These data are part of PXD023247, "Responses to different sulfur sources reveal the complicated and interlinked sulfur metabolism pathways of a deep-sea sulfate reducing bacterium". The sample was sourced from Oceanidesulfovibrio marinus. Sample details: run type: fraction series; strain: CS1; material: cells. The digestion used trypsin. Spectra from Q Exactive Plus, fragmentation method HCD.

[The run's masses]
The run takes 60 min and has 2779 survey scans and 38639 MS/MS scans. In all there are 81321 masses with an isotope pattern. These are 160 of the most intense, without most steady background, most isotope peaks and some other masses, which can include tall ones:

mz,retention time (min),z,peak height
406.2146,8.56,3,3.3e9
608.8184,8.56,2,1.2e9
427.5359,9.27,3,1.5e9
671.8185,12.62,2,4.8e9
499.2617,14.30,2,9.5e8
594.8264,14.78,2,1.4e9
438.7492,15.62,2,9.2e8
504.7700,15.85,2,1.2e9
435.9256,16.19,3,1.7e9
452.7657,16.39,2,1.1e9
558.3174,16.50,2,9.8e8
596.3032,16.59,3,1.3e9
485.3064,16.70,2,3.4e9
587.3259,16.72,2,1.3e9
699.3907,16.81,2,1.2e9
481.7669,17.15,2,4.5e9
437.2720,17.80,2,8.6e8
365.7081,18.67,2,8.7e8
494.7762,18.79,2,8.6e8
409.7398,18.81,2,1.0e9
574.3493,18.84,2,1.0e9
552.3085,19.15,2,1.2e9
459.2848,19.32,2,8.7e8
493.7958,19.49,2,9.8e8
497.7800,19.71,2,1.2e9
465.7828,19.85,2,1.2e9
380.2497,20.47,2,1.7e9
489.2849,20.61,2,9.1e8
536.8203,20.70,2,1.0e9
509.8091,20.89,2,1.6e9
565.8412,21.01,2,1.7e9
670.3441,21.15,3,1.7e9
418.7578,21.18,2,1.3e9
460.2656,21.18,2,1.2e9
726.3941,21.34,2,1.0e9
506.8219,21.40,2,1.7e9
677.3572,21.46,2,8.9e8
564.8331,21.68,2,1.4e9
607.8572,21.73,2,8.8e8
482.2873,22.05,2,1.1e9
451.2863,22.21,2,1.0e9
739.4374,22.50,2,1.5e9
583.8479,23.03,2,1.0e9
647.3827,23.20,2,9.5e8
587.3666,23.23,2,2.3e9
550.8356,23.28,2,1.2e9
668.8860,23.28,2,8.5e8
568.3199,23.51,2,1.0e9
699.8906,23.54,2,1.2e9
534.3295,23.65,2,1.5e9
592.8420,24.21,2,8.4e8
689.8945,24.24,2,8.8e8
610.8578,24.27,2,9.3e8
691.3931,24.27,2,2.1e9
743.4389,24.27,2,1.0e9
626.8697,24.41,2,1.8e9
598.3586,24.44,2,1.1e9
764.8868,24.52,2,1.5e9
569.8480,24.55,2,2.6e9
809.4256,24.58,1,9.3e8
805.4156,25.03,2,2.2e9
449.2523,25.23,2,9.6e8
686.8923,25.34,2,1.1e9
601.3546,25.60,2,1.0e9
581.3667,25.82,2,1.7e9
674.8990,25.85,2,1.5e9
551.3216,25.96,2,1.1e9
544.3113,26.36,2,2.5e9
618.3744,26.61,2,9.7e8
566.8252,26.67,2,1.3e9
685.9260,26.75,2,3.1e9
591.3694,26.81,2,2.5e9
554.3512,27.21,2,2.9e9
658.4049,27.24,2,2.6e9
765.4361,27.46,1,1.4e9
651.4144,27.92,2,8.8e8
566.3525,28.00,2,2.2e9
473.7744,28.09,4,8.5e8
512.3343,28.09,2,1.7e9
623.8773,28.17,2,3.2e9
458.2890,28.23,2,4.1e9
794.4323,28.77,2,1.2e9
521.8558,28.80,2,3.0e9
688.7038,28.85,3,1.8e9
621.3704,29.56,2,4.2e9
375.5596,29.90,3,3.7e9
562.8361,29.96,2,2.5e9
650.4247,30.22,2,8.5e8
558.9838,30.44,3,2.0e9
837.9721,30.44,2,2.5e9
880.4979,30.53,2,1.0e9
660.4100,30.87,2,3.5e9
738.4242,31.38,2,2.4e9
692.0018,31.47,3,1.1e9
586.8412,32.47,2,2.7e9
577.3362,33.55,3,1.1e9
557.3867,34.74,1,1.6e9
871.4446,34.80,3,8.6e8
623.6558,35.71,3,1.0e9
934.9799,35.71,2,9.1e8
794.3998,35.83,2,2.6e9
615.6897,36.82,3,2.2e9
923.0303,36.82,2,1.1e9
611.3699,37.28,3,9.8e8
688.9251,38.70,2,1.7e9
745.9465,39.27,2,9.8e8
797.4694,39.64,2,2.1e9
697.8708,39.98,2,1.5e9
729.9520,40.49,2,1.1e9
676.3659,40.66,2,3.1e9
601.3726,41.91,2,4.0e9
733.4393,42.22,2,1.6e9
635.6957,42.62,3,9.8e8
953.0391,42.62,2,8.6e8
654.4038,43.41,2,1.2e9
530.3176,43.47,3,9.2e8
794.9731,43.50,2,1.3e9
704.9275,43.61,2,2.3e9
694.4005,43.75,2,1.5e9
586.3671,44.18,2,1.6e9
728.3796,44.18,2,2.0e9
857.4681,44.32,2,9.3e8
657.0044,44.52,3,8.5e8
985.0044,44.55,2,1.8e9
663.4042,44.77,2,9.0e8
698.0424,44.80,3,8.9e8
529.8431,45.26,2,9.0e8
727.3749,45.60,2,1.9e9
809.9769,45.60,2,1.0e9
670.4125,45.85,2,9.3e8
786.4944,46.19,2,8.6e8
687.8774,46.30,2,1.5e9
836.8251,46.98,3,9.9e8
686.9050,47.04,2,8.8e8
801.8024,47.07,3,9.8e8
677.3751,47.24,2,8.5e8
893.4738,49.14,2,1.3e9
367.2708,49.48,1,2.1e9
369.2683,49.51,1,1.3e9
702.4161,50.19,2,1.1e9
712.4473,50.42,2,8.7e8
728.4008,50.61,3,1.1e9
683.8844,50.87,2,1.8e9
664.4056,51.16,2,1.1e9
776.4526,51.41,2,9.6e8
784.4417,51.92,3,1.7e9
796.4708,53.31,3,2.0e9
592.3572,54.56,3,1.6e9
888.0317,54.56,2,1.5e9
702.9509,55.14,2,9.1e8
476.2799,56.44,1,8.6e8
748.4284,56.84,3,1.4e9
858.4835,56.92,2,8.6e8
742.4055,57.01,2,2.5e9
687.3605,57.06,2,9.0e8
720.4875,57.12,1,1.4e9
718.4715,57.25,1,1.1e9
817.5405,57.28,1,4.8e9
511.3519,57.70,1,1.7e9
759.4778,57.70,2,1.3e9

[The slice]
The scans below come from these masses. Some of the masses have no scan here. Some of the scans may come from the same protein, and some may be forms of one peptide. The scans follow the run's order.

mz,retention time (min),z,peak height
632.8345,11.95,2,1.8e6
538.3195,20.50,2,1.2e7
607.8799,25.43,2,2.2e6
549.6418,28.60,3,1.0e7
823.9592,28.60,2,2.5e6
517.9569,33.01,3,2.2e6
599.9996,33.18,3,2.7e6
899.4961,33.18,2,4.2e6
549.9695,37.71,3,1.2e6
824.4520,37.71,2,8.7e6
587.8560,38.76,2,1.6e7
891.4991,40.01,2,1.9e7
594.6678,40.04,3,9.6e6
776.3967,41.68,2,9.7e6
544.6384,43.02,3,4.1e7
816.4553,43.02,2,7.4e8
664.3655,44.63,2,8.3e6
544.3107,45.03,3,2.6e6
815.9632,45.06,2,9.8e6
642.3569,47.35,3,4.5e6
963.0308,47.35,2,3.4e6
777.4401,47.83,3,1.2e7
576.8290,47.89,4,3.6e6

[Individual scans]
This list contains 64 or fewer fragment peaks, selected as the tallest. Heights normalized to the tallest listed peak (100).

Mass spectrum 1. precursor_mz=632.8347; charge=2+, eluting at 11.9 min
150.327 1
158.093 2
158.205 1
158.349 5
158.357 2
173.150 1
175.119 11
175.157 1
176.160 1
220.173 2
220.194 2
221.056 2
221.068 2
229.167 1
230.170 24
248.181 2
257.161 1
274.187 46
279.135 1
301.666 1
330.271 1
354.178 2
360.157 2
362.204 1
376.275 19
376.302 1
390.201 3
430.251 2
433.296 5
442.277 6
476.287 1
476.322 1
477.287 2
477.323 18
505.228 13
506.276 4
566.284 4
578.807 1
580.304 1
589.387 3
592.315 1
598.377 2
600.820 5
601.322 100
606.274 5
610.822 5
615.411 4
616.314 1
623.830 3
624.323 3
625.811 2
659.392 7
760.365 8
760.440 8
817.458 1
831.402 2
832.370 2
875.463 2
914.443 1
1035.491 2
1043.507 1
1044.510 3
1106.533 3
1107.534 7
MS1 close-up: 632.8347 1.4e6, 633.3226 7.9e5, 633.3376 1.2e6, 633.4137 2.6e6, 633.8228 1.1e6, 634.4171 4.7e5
Top hit: (tmt)-C(cam)DTPEGK(tmt), 99%
From: DUF3617 family protein (DQK91_06140, A0A6P1ZIF0)
Annotation: {"230.17": "intact tag", "362.20": "a1", "376.28": "y1", "390.20": "b1", "433.30": "y2", "505.23": "b2", "606.27": "b3", "623.83": "precursor-H2O²⁺", "624.32": "precursor-NH3²⁺", "659.39": "y4", "760.44": "y5", "832.37": "b5", "875.46": "y6"}

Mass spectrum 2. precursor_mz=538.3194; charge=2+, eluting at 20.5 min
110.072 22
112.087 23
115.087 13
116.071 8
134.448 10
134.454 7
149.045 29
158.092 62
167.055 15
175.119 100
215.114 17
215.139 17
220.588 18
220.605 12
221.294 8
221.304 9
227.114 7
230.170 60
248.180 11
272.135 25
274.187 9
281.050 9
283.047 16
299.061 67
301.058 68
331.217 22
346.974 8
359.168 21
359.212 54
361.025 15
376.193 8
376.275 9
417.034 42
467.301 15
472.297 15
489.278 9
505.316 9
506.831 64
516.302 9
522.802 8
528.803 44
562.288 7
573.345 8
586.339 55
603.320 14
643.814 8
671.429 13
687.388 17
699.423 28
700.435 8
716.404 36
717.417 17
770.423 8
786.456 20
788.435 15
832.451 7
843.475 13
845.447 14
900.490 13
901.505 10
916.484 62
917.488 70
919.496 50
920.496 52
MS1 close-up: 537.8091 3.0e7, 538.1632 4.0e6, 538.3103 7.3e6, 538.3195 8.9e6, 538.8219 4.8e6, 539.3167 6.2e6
Top hit: (tmt)-ETLNTLR, 90%
From: Putative zinc-finger domain-containing protein (DQK91_07475, A0A6P1ZKD7)
Annotation: {"112.09": "imm R-NH3", "158.09": "y1-NH3", "175.12": "y1", "230.17": "intact tag", "331.22": "a1", "359.21": "b1", "573.35": "b3", "687.39": "b4", "699.42": "y6-H2O", "717.42": "y6", "770.42": "b5-H2O", "788.44": "b5"}

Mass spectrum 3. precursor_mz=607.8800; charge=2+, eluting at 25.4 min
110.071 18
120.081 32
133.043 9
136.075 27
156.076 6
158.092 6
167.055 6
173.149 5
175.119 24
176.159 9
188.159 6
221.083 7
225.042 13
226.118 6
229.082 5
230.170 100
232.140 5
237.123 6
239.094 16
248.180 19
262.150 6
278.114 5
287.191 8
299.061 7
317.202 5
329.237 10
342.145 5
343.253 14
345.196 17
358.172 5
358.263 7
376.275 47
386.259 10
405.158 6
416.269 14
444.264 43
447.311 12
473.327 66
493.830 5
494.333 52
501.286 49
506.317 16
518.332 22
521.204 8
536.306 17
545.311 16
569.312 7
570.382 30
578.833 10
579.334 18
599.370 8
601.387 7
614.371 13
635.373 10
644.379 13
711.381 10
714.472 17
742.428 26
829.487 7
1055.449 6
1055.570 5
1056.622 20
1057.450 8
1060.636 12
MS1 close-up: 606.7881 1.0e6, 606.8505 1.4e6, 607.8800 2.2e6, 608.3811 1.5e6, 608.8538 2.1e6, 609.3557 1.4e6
Top hit: (tmt)-GVDIQPK(tmt), 99%
From: MarR family transcriptional regulator (E8L03_17655, A0ABX6NKS4)
Annotation: {"230.17": "intact tag", "287.19": "b1", "358.26": "a2", "376.28": "y1", "386.26": "b2", "473.33": "y2", "501.29": "b3", "599.37": "precursor-NH3²⁺", "601.39": "y3", "614.37": "b4", "714.47": "y4", "742.43": "b5"}

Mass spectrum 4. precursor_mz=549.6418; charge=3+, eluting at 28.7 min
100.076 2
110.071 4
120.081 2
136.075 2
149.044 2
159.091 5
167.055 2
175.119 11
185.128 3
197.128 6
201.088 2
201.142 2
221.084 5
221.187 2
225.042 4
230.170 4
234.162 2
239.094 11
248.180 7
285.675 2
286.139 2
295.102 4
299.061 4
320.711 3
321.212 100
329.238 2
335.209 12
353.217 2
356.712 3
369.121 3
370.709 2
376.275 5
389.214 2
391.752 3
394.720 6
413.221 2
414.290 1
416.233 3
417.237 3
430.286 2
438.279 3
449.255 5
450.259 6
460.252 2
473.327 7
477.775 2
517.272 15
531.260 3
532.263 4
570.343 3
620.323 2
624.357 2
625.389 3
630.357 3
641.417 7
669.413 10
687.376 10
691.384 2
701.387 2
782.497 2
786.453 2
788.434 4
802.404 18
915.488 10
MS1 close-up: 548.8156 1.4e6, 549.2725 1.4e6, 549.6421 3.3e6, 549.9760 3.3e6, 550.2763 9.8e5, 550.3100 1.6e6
Top hit: (tmt)-VTM(ox)GVLNGIGAVDR, 90%
From: DNA-binding protein (DQK91_06515, A0A6P1ZJR2)
Annotation: {"175.12": "y1", "230.17": "intact tag", "329.24": "b1", "389.21": "y3", "430.29": "b2", "460.25": "y4", "517.27": "y5", "570.34": "b4-CH4SO", "630.36": "y6", "669.41": "b5-CH4SO", "687.38": "y7", "782.50": "b6-CH4SO"}

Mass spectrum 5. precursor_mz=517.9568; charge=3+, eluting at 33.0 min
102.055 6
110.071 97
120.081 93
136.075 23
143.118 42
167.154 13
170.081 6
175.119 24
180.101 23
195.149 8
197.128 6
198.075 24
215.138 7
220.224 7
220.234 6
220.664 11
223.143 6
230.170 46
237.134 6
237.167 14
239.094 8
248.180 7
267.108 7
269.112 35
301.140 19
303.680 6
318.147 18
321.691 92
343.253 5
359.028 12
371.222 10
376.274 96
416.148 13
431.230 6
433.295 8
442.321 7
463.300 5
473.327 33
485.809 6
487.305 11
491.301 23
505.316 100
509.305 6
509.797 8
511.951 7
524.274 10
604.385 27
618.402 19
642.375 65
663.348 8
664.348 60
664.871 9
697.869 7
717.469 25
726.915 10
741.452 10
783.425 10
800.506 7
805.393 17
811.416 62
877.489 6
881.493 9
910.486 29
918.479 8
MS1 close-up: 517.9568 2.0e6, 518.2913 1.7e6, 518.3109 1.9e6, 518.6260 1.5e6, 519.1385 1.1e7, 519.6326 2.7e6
Top hit: (tmt)-ATDFFVHEK(tmt), 98%
From: Isomerase (E8L03_14880, A0ABX6NIW5)
Annotation: {"102.06": "imm E", "110.07": "imm H", "120.08": "imm F", "230.17": "intact tag", "237.13": "int(VH)", "267.11": "int(HE)", "321.69": "y3²⁺", "371.22": "y4²⁺", "376.27": "y1", "487.31": "y2-H2O", "505.32": "y2", "511.95": "precursor-H2O³⁺", "524.27": "b7²⁺", "642.38": "y3", "664.35": "b4", "783.43": "a5", "811.42": "b5", "910.49": "b6"}

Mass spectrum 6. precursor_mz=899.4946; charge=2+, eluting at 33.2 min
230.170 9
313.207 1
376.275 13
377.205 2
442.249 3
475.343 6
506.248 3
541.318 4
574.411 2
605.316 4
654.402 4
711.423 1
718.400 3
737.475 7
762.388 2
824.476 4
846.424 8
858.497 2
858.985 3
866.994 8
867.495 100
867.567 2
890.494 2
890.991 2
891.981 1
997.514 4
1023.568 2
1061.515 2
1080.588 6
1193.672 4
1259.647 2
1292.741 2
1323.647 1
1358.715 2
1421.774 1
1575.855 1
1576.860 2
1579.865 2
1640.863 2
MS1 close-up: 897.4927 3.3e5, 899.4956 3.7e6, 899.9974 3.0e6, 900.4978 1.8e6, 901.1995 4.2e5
Top hit: (tmt)-M(ox)EVIGGNDYVVK(tmt), 99%
From: Outer membrane lipid asymmetry maintenance protein MlaD (mlaD, A0A6P1ZKG5)
Annotation: {"230.17": "intact tag", "376.28": "y1", "377.21": "b1", "442.25": "b2-CH4SO", "475.34": "y2", "506.25": "b2", "541.32": "b3-CH4SO", "574.41": "y3", "605.32": "b3", "654.40": "b4-CH4SO", "711.42": "b5-CH4SO", "718.40": "b4", "737.48": "y4", "867.50": "precursor-CH4SO²⁺", "890.49": "precursor-H2O²⁺", "890.99": "precursor-H2O²⁺+i", "997.51": "b8-CH4SO", "1023.57": "y7", "1061.52": "b8", "1080.59": "y8", "1193.67": "y9", "1259.65": "b10-CH4SO", "1292.74": "y10", "1323.65": "b10", "1358.72": "b11-CH4SO", "1421.77": "y11"}

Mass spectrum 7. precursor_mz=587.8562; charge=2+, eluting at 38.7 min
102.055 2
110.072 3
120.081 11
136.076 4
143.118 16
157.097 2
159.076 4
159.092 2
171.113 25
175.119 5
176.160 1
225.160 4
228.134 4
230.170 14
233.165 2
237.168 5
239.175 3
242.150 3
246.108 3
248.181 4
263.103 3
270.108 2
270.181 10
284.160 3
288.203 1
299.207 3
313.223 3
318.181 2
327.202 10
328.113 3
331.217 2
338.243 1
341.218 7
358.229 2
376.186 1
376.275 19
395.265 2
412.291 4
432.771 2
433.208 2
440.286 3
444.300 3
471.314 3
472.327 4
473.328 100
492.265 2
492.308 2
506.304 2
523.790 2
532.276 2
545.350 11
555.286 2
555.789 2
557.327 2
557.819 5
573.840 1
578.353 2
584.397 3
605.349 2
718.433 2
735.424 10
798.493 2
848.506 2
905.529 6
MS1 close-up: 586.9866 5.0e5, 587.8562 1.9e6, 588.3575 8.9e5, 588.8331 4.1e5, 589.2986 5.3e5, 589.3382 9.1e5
Top hit: AVVGLFDPK(tmt), 99%
From: DNA-binding protein (DQK91_06515, A0A6P1ZJR2)
Annotation: {"120.08": "imm F", "143.12": "a2", "157.10": "int(VG)", "171.11": "b2", "230.17": "intact tag", "263.10": "int(FD)", "270.18": "b3", "299.21": "a4", "318.18": "int(GLF)", "327.20": "b4", "376.19": "int(LFD)", "376.28": "y1", "412.29": "a5", "433.21": "int(GLFD)", "440.29": "b5", "473.33": "y2", "735.42": "y4", "848.51": "y5", "905.53": "y6"}

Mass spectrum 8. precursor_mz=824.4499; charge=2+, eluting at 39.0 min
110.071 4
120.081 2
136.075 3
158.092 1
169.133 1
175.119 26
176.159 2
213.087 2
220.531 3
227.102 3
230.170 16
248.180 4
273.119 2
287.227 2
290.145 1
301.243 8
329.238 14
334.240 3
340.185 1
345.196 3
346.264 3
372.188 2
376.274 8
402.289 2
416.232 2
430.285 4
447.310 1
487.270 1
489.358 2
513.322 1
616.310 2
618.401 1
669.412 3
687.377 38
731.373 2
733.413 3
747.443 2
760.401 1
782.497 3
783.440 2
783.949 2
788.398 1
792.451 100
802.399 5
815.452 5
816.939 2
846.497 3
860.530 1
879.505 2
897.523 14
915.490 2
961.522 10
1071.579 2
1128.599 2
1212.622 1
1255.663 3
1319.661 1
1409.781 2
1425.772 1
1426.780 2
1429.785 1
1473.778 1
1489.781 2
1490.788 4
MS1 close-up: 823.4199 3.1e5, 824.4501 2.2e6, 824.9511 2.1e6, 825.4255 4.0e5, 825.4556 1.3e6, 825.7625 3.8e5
Compared with scan 4, the neutral mass is about 0.98 Da heavier. Recurring here: that scan's b1, b2, y1 and y7.
Top hit: (tmt)-VTM(ox)GVLN(deam)GIGAVDR, 99%
From: DNA-binding protein (DQK91_06515, A0A6P1ZJR2)
Annotation: {"158.09": "y1-NH3", "175.12": "y1", "230.17": "intact tag", "273.12": "y2-NH3", "290.15": "y2", "301.24": "a1", "329.24": "b1", "372.19": "y3-NH3", "402.29": "a2", "430.29": "b2", "513.32": "b3-CH4SO", "669.41": "b5-CH4SO", "687.38": "y7", "733.41": "b5", "782.50": "b6-CH4SO", "792.45": "precursor-CH4SO²⁺", "802.40": "y8", "846.50": "b6", "897.52": "b7-CH4SO", "915.49": "y9", "961.52": "b7", "1071.58": "y11", "1255.66": "y13-CH4SO", "1319.66": "y13", "1409.78": "b13-CH4SO", "1473.78": "b13"}

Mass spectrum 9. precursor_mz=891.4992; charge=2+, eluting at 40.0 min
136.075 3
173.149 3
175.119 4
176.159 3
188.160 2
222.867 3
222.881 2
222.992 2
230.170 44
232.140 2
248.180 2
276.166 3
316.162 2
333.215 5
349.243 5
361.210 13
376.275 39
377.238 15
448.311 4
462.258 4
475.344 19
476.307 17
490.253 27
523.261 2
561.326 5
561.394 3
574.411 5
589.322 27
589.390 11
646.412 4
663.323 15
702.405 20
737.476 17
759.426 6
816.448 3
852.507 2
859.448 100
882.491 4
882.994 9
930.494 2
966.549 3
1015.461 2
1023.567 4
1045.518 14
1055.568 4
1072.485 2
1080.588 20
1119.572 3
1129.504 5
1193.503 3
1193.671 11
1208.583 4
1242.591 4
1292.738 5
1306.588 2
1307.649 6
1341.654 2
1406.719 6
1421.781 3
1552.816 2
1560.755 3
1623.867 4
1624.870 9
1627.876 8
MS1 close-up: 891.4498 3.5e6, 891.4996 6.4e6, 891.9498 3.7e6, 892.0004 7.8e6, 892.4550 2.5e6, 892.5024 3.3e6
Against scan 6, this peptide measures about 15.99 Da lighter. The peaks in common include that scan's y2, y3, y4, y7, y8, y9, y10 and y11. Shifted by that mass: scan 6's b1 to 361.21, b2 to 490.25, b3 to 589.32, b4 to 702.41, b8 to 1045.52.
Top hit: (tmt)-MEVIGGNDYVVK(tmt), 99%
From: Outer membrane lipid asymmetry maintenance protein MlaD (mlaD, A0A6P1ZKG5)
Annotation: {"136.08": "imm Y", "230.17": "intact tag", "333.22": "a1", "361.21": "b1", "376.28": "y1", "462.26": "a2", "475.34": "y2", "490.25": "b2", "561.33": "a3", "574.41": "y3", "589.32": "b3", "702.41": "b4", "737.48": "y4", "759.43": "b5", "816.45": "b6", "852.51": "y5", "882.49": "precursor-H2O²⁺", "882.99": "precursor-H2O²⁺+i", "930.49": "b7", "966.55": "y6", "1023.57": "y7", "1045.52": "b8", "1080.59": "y8", "1193.67": "y9", "1208.58": "b9", "1292.74": "y10", "1307.65": "b10", "1406.72": "b11", "1421.78": "y11"}

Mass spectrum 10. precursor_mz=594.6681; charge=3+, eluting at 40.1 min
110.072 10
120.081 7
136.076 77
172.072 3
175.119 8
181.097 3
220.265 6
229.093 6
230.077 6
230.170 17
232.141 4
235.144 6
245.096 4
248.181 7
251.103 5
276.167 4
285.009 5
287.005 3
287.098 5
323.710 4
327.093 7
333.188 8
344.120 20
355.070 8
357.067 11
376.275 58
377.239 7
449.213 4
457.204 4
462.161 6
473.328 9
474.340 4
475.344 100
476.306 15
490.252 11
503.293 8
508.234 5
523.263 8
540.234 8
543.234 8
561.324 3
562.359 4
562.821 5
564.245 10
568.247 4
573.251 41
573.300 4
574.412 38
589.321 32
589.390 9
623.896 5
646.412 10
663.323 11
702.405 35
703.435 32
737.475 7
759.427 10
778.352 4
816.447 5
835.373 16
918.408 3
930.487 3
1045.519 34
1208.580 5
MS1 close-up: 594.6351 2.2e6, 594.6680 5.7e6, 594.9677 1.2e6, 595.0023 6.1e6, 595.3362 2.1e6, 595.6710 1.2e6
Same neutral mass as scan 9, in a different charge state and at about the same time. Recurring here: that scan's b6, b7, b8, b9, y1, y2, y3 and y4.
Top hit: (tmt)-MEVIGGNDYVVK(tmt), 99%
From: Outer membrane lipid asymmetry maintenance protein MlaD (mlaD, A0A6P1ZKG5)
Annotation: {"136.08": "imm Y", "172.07": "int(GN)", "229.09": "int(GGN)", "230.08": "int(ND)", "230.17": "intact tag", "287.10": "int(GND)", "344.12": "int(GGND)", "376.28": "y1", "475.34": "y2", "490.25": "b2", "561.32": "a3", "574.41": "y3", "589.32": "b3", "702.41": "b4", "737.48": "y4", "759.43": "b5", "816.45": "b6", "930.49": "b7", "1045.52": "b8", "1208.58": "b9"}

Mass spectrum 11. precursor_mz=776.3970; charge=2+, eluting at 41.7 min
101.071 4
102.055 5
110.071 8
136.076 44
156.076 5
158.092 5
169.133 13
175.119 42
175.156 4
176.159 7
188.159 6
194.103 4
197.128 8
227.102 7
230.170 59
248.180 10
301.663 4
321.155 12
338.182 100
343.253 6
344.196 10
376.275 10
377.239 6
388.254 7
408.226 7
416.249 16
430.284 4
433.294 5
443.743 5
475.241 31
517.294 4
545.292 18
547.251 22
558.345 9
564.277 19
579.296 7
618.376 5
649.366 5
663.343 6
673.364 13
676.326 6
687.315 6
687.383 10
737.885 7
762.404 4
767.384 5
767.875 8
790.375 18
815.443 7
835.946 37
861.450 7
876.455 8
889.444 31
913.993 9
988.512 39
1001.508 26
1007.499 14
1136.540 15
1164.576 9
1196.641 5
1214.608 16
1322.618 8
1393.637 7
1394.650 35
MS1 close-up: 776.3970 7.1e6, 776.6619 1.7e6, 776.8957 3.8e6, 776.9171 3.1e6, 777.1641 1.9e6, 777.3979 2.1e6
Top hit: (tmt)-WEMNVVPEYR, 99%
From: Cytochrome C (DQK91_18065, A0A6P1ZEJ1)
Annotation: {"102.06": "imm E", "136.08": "imm Y", "158.09": "y1-NH3", "169.13": "int(VP-CO)", "175.12": "y1", "197.13": "int(VP)", "227.10": "int(PE)", "230.17": "intact tag", "321.16": "y2-NH3", "338.18": "y2", "388.25": "a1", "416.25": "b1", "517.29": "a2", "545.29": "b2", "547.25": "y4-NH3", "564.28": "y4", "663.34": "y5", "676.33": "b3", "767.38": "precursor-H2O²⁺", "767.88": "precursor-NH3²⁺", "790.38": "b4", "861.45": "a5", "876.46": "y7", "889.44": "b5", "988.51": "b6", "1007.50": "y8", "1136.54": "y9", "1214.61": "b8"}
Probable second peptide in the scan: (tmt)-LSQEQADYIGVPVEGPFK(tmt)PDHYR (4+, m/z 776.66): b2 430.28, y3 475.24, b3 558.35, b4 687.38, b5 815.44, b7 1001.51, b8 1164.58

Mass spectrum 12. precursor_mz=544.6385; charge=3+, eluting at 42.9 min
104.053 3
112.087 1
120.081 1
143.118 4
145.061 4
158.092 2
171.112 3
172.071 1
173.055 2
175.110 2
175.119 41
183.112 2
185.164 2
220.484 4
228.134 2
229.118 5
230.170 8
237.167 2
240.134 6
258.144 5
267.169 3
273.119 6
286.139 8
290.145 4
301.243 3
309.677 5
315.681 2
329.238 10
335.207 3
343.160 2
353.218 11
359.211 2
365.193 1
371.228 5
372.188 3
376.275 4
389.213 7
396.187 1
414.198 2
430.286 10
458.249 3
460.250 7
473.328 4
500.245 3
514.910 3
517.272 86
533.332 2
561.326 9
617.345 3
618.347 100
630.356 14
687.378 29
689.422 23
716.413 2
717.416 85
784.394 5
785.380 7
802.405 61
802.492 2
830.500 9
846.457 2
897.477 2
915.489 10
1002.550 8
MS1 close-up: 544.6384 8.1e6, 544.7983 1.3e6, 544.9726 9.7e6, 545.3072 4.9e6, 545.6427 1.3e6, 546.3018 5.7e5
Compared with scan 8, this peptide measures about 15.99 Da lighter. Recurring here: scan 8's b1, b2, y1, y2, y7, y8 and y9. Shifted by that mass: scan 8's b5 to 717.42, b6 to 830.50.
Top hit: (tmt)-VTMGVLN(deam)GIGAVDR, 99%
From: DNA-binding protein (DQK91_06515, A0A6P1ZJR2)
Annotation: {"104.05": "imm M", "112.09": "imm R-NH3", "143.12": "int(GI-CO)", "145.06": "int(N(deam)G-CO)", "158.09": "y1-NH3", "171.11": "int(GI)", "173.06": "int(N(deam)G)", "175.12": "y1", "228.13": "int(GIG)", "229.12": "int(LN(deam))", "230.17": "intact tag", "273.12": "y2-NH3", "286.14": "int(LN(deam)G)", "290.15": "y2", "301.24": "a1", "315.68": "y6²⁺", "329.24": "b1", "343.16": "int(N(deam)GIG)", "372.19": "y3-NH3", "389.21": "y3", "430.29": "b2", "458.25": "y9²⁺", "460.25": "y4", "500.25": "y5-NH3", "517.27": "y5", "533.33": "a3", "561.33": "b3", "618.35": "b4", "630.36": "y6", "687.38": "y7", "689.42": "a5", "717.42": "b5", "784.39": "y8-H2O", "785.38": "y8-NH3", "802.41": "y8", "830.50": "b6", "897.48": "y9-H2O", "915.49": "y9", "1002.55": "b8"}

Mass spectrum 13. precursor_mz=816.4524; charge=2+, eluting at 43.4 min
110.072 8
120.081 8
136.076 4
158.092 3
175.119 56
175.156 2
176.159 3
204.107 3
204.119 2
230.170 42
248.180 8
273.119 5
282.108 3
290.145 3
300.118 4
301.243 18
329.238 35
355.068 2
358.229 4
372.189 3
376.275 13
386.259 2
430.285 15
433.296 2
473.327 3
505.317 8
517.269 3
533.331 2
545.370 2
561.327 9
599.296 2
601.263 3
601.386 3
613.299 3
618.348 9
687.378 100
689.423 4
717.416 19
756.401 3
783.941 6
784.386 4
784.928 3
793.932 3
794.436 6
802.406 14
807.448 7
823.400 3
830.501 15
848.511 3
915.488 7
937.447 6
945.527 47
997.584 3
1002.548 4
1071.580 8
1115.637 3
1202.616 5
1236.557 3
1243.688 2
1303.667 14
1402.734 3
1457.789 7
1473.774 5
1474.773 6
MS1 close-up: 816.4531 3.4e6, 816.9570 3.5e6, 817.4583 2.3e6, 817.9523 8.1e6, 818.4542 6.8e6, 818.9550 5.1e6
Same neutral mass as scan 12, in a different charge state and at about the same time. The peaks in common include scan 12's b6, b8, y1, y2, y5, y7, y8 and y9.
Top hit: (tmt)-VTMGVLN(deam)GIGAVDR, 99%
From: DNA-binding protein (DQK91_06515, A0A6P1ZJR2)
Annotation: {"158.09": "y1-NH3", "175.12": "y1", "230.17": "intact tag", "273.12": "y2-NH3", "290.15": "y2", "301.24": "a1", "329.24": "b1", "372.19": "y3-NH3", "430.29": "b2", "517.27": "y5", "533.33": "a3", "561.33": "b3", "618.35": "b4", "687.38": "y7", "689.42": "a5", "717.42": "b5", "802.41": "y8", "807.45": "precursor-H2O²⁺", "830.50": "b6", "915.49": "y9", "945.53": "b7", "1002.55": "b8", "1071.58": "y11", "1115.64": "b9", "1202.62": "y12", "1243.69": "b11", "1303.67": "y13", "1457.79": "b13"}

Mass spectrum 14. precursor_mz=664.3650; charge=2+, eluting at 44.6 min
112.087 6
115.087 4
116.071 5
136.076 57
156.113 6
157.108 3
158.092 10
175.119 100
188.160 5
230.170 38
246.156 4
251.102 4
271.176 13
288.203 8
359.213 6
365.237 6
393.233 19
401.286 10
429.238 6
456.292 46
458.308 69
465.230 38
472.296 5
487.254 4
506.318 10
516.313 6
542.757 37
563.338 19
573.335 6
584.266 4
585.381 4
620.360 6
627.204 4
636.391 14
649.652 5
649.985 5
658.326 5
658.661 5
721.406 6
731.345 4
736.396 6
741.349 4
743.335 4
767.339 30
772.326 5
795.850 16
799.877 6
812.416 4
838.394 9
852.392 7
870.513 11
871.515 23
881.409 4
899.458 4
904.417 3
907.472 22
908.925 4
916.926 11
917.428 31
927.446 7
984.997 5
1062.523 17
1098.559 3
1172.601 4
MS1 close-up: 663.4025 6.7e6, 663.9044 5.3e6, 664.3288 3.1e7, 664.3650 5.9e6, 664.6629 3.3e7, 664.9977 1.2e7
Top hit: (tmt)-PC(cam)PLDDLLR, 75% / anything else, 25%
From: Putative zinc-finger domain-containing protein (DQK91_07475, A0A6P1ZKD7), if the peptide is right
Annotation: {"112.09": "imm R-NH3", "157.11": "y1-H2O", "158.09": "y1-NH3", "175.12": "y1", "230.17": "intact tag", "271.18": "y2-NH3", "288.20": "y2", "401.29": "y3", "487.25": "b2", "516.31": "y4", "812.42": "b5", "927.45": "b6"}

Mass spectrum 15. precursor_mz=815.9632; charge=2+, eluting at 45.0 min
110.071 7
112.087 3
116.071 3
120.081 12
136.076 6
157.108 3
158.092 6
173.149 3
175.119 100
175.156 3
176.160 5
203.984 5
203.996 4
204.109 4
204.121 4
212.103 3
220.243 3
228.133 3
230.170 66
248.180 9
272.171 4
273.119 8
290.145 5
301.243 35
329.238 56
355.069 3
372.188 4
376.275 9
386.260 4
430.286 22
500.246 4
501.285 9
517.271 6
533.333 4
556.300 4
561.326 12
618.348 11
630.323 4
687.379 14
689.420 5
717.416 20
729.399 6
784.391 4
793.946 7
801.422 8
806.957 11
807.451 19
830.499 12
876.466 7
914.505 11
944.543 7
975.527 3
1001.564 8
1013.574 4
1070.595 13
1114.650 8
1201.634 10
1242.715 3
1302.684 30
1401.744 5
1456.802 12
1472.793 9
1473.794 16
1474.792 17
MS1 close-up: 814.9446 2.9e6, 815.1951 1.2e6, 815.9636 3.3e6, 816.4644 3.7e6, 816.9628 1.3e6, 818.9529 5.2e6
Against scan 13, this peptide measures about 0.98 Da lighter. Recurring here: scan 13's b3, b4, b5, b6, y1, y2, y5 and y7. Moved by the same mass: that scan's b7 to 944.54, b8 to 1001.56, b9 to 1114.65, b11 to 1242.72, b13 to 1456.80.
Top hit: (tmt)-VTMGVLNGIGAVDR, 99%
From: DNA-binding protein (DQK91_06515, A0A6P1ZJR2)
Annotation: {"112.09": "imm R-NH3", "157.11": "y1-H2O", "158.09": "y1-NH3", "175.12": "y1", "228.13": "int(LN)", "230.17": "intact tag", "273.12": "y2-NH3", "290.15": "y2", "301.24": "a1", "329.24": "b1", "372.19": "y3-NH3", "430.29": "b2", "500.25": "y5-NH3", "517.27": "y5", "533.33": "a3", "561.33": "b3", "618.35": "b4", "687.38": "y7", "689.42": "a5", "717.42": "b5", "784.39": "y8-NH3", "801.42": "y8", "806.96": "precursor-H2O²⁺", "807.45": "precursor-NH3²⁺", "830.50": "b6", "914.51": "y9", "944.54": "b7", "1001.56": "b8", "1013.57": "y10", "1070.60": "y11", "1114.65": "b9", "1201.63": "y12", "1242.72": "b11", "1302.68": "y13", "1456.80": "b13"}

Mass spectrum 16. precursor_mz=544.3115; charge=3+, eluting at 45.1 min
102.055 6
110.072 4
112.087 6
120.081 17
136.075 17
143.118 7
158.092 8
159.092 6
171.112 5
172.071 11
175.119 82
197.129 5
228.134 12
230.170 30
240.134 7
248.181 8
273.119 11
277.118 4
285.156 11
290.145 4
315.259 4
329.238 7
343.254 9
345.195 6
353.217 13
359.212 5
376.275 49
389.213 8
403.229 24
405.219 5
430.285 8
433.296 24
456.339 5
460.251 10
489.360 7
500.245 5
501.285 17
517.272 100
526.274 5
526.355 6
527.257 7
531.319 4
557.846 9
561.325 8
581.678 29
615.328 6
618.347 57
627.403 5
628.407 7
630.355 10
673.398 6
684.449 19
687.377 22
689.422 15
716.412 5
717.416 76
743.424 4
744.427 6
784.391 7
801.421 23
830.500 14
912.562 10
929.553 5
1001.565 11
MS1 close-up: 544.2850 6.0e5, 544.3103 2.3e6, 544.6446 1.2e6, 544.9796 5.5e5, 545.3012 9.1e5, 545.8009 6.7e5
Same neutral mass as scan 15, at another charge and at about the same time. The peaks in common include scan 15's b5, b6, b8, y1, y2, y5, y7 and y8.
Top hit: (tmt)-VTMGVLNGIGAVDR, 99%
From: DNA-binding protein (DQK91_06515, A0A6P1ZJR2)
Annotation: {"112.09": "imm R-NH3", "143.12": "int(GI-CO)", "158.09": "y1-NH3", "171.11": "int(GI)", "172.07": "int(NG)", "175.12": "y1", "228.13": "int(LN)", "230.17": "intact tag", "273.12": "y2-NH3", "285.16": "int(LNG)", "290.15": "y2", "329.24": "b1", "389.21": "y3", "430.29": "b2", "460.25": "y4", "500.25": "y5-NH3", "517.27": "y5", "561.33": "b3", "618.35": "b4", "630.36": "y6", "687.38": "y7", "689.42": "a5", "717.42": "b5", "784.39": "y8-NH3", "801.42": "y8", "830.50": "b6", "1001.57": "b8"}

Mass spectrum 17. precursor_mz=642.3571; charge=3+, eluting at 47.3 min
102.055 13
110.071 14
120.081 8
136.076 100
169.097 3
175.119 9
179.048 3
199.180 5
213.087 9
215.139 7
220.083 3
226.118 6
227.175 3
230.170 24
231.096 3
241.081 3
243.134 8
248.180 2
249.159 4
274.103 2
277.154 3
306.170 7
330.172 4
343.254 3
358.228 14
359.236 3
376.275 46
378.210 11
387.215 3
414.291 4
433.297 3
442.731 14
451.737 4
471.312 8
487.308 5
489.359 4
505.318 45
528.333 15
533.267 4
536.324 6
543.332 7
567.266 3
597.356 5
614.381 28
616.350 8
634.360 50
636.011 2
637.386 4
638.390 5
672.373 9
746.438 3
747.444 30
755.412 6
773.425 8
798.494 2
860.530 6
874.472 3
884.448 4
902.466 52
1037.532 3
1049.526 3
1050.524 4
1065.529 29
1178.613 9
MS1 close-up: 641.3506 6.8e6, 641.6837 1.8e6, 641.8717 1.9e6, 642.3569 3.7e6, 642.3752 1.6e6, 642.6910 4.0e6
Top hit: (tmt)-AIEETEYLLEEK(tmt), 99%
From: MarR family transcriptional regulator (E8L03_17655, A0ABX6NKS4)
Annotation: {"102.06": "imm E", "136.08": "imm Y", "199.18": "int(LL-CO)", "213.09": "int(ET-H2O)", "215.14": "int(IE-CO)", "227.18": "int(LL)", "230.17": "intact tag", "231.10": "int(ET)", "243.13": "int(IE)", "249.16": "int(YL-CO)", "277.15": "int(YL)", "376.28": "y1", "414.29": "b2", "487.31": "y2-H2O", "505.32": "y2", "543.33": "b3", "616.35": "y3-H2O", "634.36": "y3", "672.37": "b4", "747.44": "y4", "755.41": "b5-H2O", "773.43": "b5", "860.53": "y5", "874.47": "a6", "884.45": "b6-H2O", "902.47": "b6", "1037.53": "a7", "1065.53": "b7", "1178.61": "b8"}

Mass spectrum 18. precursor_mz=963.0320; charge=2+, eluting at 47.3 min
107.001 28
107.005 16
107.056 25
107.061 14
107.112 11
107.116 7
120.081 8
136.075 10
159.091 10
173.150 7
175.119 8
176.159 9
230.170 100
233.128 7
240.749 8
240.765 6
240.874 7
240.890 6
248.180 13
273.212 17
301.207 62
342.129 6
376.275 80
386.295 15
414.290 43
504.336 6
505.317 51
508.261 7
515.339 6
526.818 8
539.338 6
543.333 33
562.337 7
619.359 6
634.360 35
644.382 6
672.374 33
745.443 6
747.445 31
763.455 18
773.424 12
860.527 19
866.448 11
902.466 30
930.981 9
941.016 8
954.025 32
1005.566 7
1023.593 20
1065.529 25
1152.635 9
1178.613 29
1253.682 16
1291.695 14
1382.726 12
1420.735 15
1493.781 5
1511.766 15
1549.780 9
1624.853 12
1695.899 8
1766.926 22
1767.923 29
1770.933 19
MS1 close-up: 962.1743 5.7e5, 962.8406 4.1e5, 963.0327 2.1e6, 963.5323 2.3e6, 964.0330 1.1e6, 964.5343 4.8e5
The same neutral mass as scan 17, at another charge and at about the same time. Shared peaks include scan 17's b6, b7, b8, y1, y2, y3, y4 and y5.
Top hit: (tmt)-AIEETEYLLEEK(tmt), 99%
From: MarR family transcriptional regulator (E8L03_17655, A0ABX6NKS4)
Annotation: {"136.08": "imm Y", "230.17": "intact tag", "273.21": "a1", "301.21": "b1", "376.28": "y1", "386.30": "a2", "414.29": "b2", "505.32": "y2", "515.34": "a3", "543.33": "b3", "634.36": "y3", "644.38": "a4", "672.37": "b4", "747.45": "y4", "773.42": "b5", "860.53": "y5", "902.47": "b6", "954.03": "precursor-H2O²⁺", "1023.59": "y6", "1065.53": "b7", "1152.64": "y7", "1178.61": "b8", "1253.68": "y8", "1291.70": "b9", "1382.73": "y9", "1420.74": "b10", "1511.77": "y10", "1549.78": "b11", "1624.85": "y11"}

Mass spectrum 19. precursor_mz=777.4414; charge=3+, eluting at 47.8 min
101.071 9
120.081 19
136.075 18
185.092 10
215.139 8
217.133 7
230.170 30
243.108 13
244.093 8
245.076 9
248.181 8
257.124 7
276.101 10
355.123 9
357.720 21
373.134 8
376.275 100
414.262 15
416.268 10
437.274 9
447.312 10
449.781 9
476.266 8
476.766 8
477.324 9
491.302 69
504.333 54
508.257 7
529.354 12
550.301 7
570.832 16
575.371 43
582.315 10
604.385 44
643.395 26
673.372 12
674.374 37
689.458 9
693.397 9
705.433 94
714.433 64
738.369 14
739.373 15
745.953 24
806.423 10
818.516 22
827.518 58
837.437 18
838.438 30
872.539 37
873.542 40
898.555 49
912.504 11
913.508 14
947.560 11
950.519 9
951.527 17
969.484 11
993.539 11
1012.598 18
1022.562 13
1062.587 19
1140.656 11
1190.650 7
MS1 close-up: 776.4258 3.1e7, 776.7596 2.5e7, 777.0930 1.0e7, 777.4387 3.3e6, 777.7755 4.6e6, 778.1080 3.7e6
Top hit: (tmt)-SVLNALANQQDEITLDK(tmt), 99%
From: HlyC/CorC family transporter (E8L03_05680, A0ABX6NCX0)
Annotation: {"101.07": "imm Q", "215.14": "int(IT)", "230.17": "intact tag", "243.11": "int(NQ)", "244.09": "int(QD)", "245.08": "int(DE)", "257.12": "int(QQ)", "355.12": "int(QDE-H2O)", "373.13": "int(QDE)", "376.28": "y1", "416.27": "b2", "491.30": "y2", "529.35": "b3", "604.39": "y3", "643.40": "b4", "705.43": "y4", "714.43": "b5", "818.52": "y5", "827.52": "b6", "898.56": "b7", "947.56": "y6", "1012.60": "b8", "1062.59": "y7", "1140.66": "b9", "1190.65": "y8"}
Probable second peptide in the scan: (tmt)-YDMVVLATGM(ox)QPSLAGAK(tmt) (3+, m/z 776.09): y2 447.31, y3 504.33, b2 508.26, y4 575.37, b4 738.37, b5 837.44, y7 872.54, b6 950.52

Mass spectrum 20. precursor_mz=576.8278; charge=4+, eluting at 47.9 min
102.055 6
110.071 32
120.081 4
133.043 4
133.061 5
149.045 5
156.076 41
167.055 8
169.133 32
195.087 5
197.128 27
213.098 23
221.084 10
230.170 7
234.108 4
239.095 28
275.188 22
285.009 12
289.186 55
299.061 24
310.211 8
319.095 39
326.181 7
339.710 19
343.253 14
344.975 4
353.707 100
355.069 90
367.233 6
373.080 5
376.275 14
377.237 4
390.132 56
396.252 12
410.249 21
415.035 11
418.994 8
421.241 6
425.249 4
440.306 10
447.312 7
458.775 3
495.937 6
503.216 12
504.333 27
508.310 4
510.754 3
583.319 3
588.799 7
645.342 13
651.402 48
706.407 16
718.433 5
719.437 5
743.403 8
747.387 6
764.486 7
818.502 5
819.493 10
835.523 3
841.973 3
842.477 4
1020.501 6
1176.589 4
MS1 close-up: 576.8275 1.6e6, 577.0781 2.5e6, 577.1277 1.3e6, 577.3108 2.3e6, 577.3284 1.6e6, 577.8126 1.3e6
Top hit: (tmt)-LPHEIPVLGVC(cam)LGHQVLGH, 99%
From: Aminodeoxychorismate/anthranilate synthase component II (DQK91_05020, A0A6P1ZJX3)
Annotation: {"102.06": "imm E", "110.07": "imm H", "133.04": "imm C(cam)", "156.08": "y1", "195.09": "y2-H2O", "213.10": "y2", "230.17": "intact tag", "289.19": "b3²⁺", "310.21": "int(IPV)", "326.18": "y3", "343.25": "b1", "353.71": "b4²⁺", "367.23": "int(PVLG)", "410.25": "b5²⁺", "425.25": "y4", "440.31": "b2", "458.78": "b6²⁺", "495.94": "y14³⁺", "508.31": "b7²⁺", "510.75": "y9²⁺", "588.80": "y11²⁺", "645.34": "y12²⁺", "706.41": "b4", "743.40": "y14²⁺", "747.39": "y7", "819.49": "b5", "1020.50": "y9", "1176.59": "y11"}

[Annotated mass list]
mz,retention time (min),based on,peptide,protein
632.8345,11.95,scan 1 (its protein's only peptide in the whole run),(tmt)-C(cam)DTPEGK(tmt),DUF3617 family protein (A0A6P1ZIF0) (rests on one peptide)
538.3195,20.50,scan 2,(tmt)-ETLNTLR,Putative zinc-finger domain-containing protein (A0A6P1ZKD7)
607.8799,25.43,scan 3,(tmt)-GVDIQPK(tmt),MarR family transcriptional regulator (A0ABX6NKS4)
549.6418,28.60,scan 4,(tmt)-VTM(ox)GVLNGIGAVDR,DNA-binding protein (A0A6P1ZJR2)
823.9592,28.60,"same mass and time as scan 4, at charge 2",(tmt)-VTM(ox)GVLNGIGAVDR,DNA-binding protein (A0A6P1ZJR2)
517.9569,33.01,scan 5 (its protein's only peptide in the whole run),(tmt)-ATDFFVHEK(tmt),Isomerase (A0ABX6NIW5) (rests on one peptide)
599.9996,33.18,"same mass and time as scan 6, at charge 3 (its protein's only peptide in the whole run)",(tmt)-M(ox)EVIGGNDYVVK(tmt),mlaD (rests on one peptide)
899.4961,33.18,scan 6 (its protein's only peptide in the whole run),(tmt)-M(ox)EVIGGNDYVVK(tmt),mlaD (rests on one peptide)
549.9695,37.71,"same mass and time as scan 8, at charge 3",(tmt)-VTM(ox)GVLN(deam)GIGAVDR,DNA-binding protein (A0A6P1ZJR2)
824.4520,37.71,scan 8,(tmt)-VTM(ox)GVLN(deam)GIGAVDR,DNA-binding protein (A0A6P1ZJR2)
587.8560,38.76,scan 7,AVVGLFDPK(tmt),DNA-binding protein (A0A6P1ZJR2)
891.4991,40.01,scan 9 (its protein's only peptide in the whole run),(tmt)-MEVIGGNDYVVK(tmt),mlaD (rests on one peptide)
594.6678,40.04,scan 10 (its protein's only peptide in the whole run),(tmt)-MEVIGGNDYVVK(tmt),mlaD (rests on one peptide)
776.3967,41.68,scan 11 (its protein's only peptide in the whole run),(tmt)-WEMNVVPEYR,Cytochrome C (A0A6P1ZEJ1) (rests on one peptide)
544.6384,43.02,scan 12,(tmt)-VTMGVLN(deam)GIGAVDR,DNA-binding protein (A0A6P1ZJR2)
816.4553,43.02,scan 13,(tmt)-VTMGVLN(deam)GIGAVDR,DNA-binding protein (A0A6P1ZJR2)
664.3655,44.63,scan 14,(tmt)-PC(cam)PLDDLLR (uncertain),"Putative zinc-finger domain-containing protein (A0A6P1ZKD7), if the peptide is right"
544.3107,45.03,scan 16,(tmt)-VTMGVLNGIGAVDR,DNA-binding protein (A0A6P1ZJR2)
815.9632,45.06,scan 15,(tmt)-VTMGVLNGIGAVDR,DNA-binding protein (A0A6P1ZJR2)
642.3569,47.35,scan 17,(tmt)-AIEETEYLLEEK(tmt),MarR family transcriptional regulator (A0ABX6NKS4)
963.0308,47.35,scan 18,(tmt)-AIEETEYLLEEK(tmt),MarR family transcriptional regulator (A0ABX6NKS4)
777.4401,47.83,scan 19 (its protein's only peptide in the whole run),(tmt)-SVLNALANQQDEITLDK(tmt),HlyC/CorC family transporter (A0ABX6NCX0) (rests on one peptide)
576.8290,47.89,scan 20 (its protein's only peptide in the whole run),(tmt)-LPHEIPVLGVC(cam)LGHQVLGH,Aminodeoxychorismate/anthranilate synthase component II (A0A6P1ZJX3) (rests on one peptide)

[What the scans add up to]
- Scans 3, 17 and 18: 2 peptides of MarR family transcriptional regulator (E8L03_17655, A0ABX6NKS4). These scans cover residues 35-41 and 136-147 of its 315 residues.
- Scans 4, 7, 8, 12, 13, 15 and 16: 2 peptides of DNA-binding protein (DQK91_06515, A0A6P1ZJR2). These scans cover residues 33-55 of its 139 residues.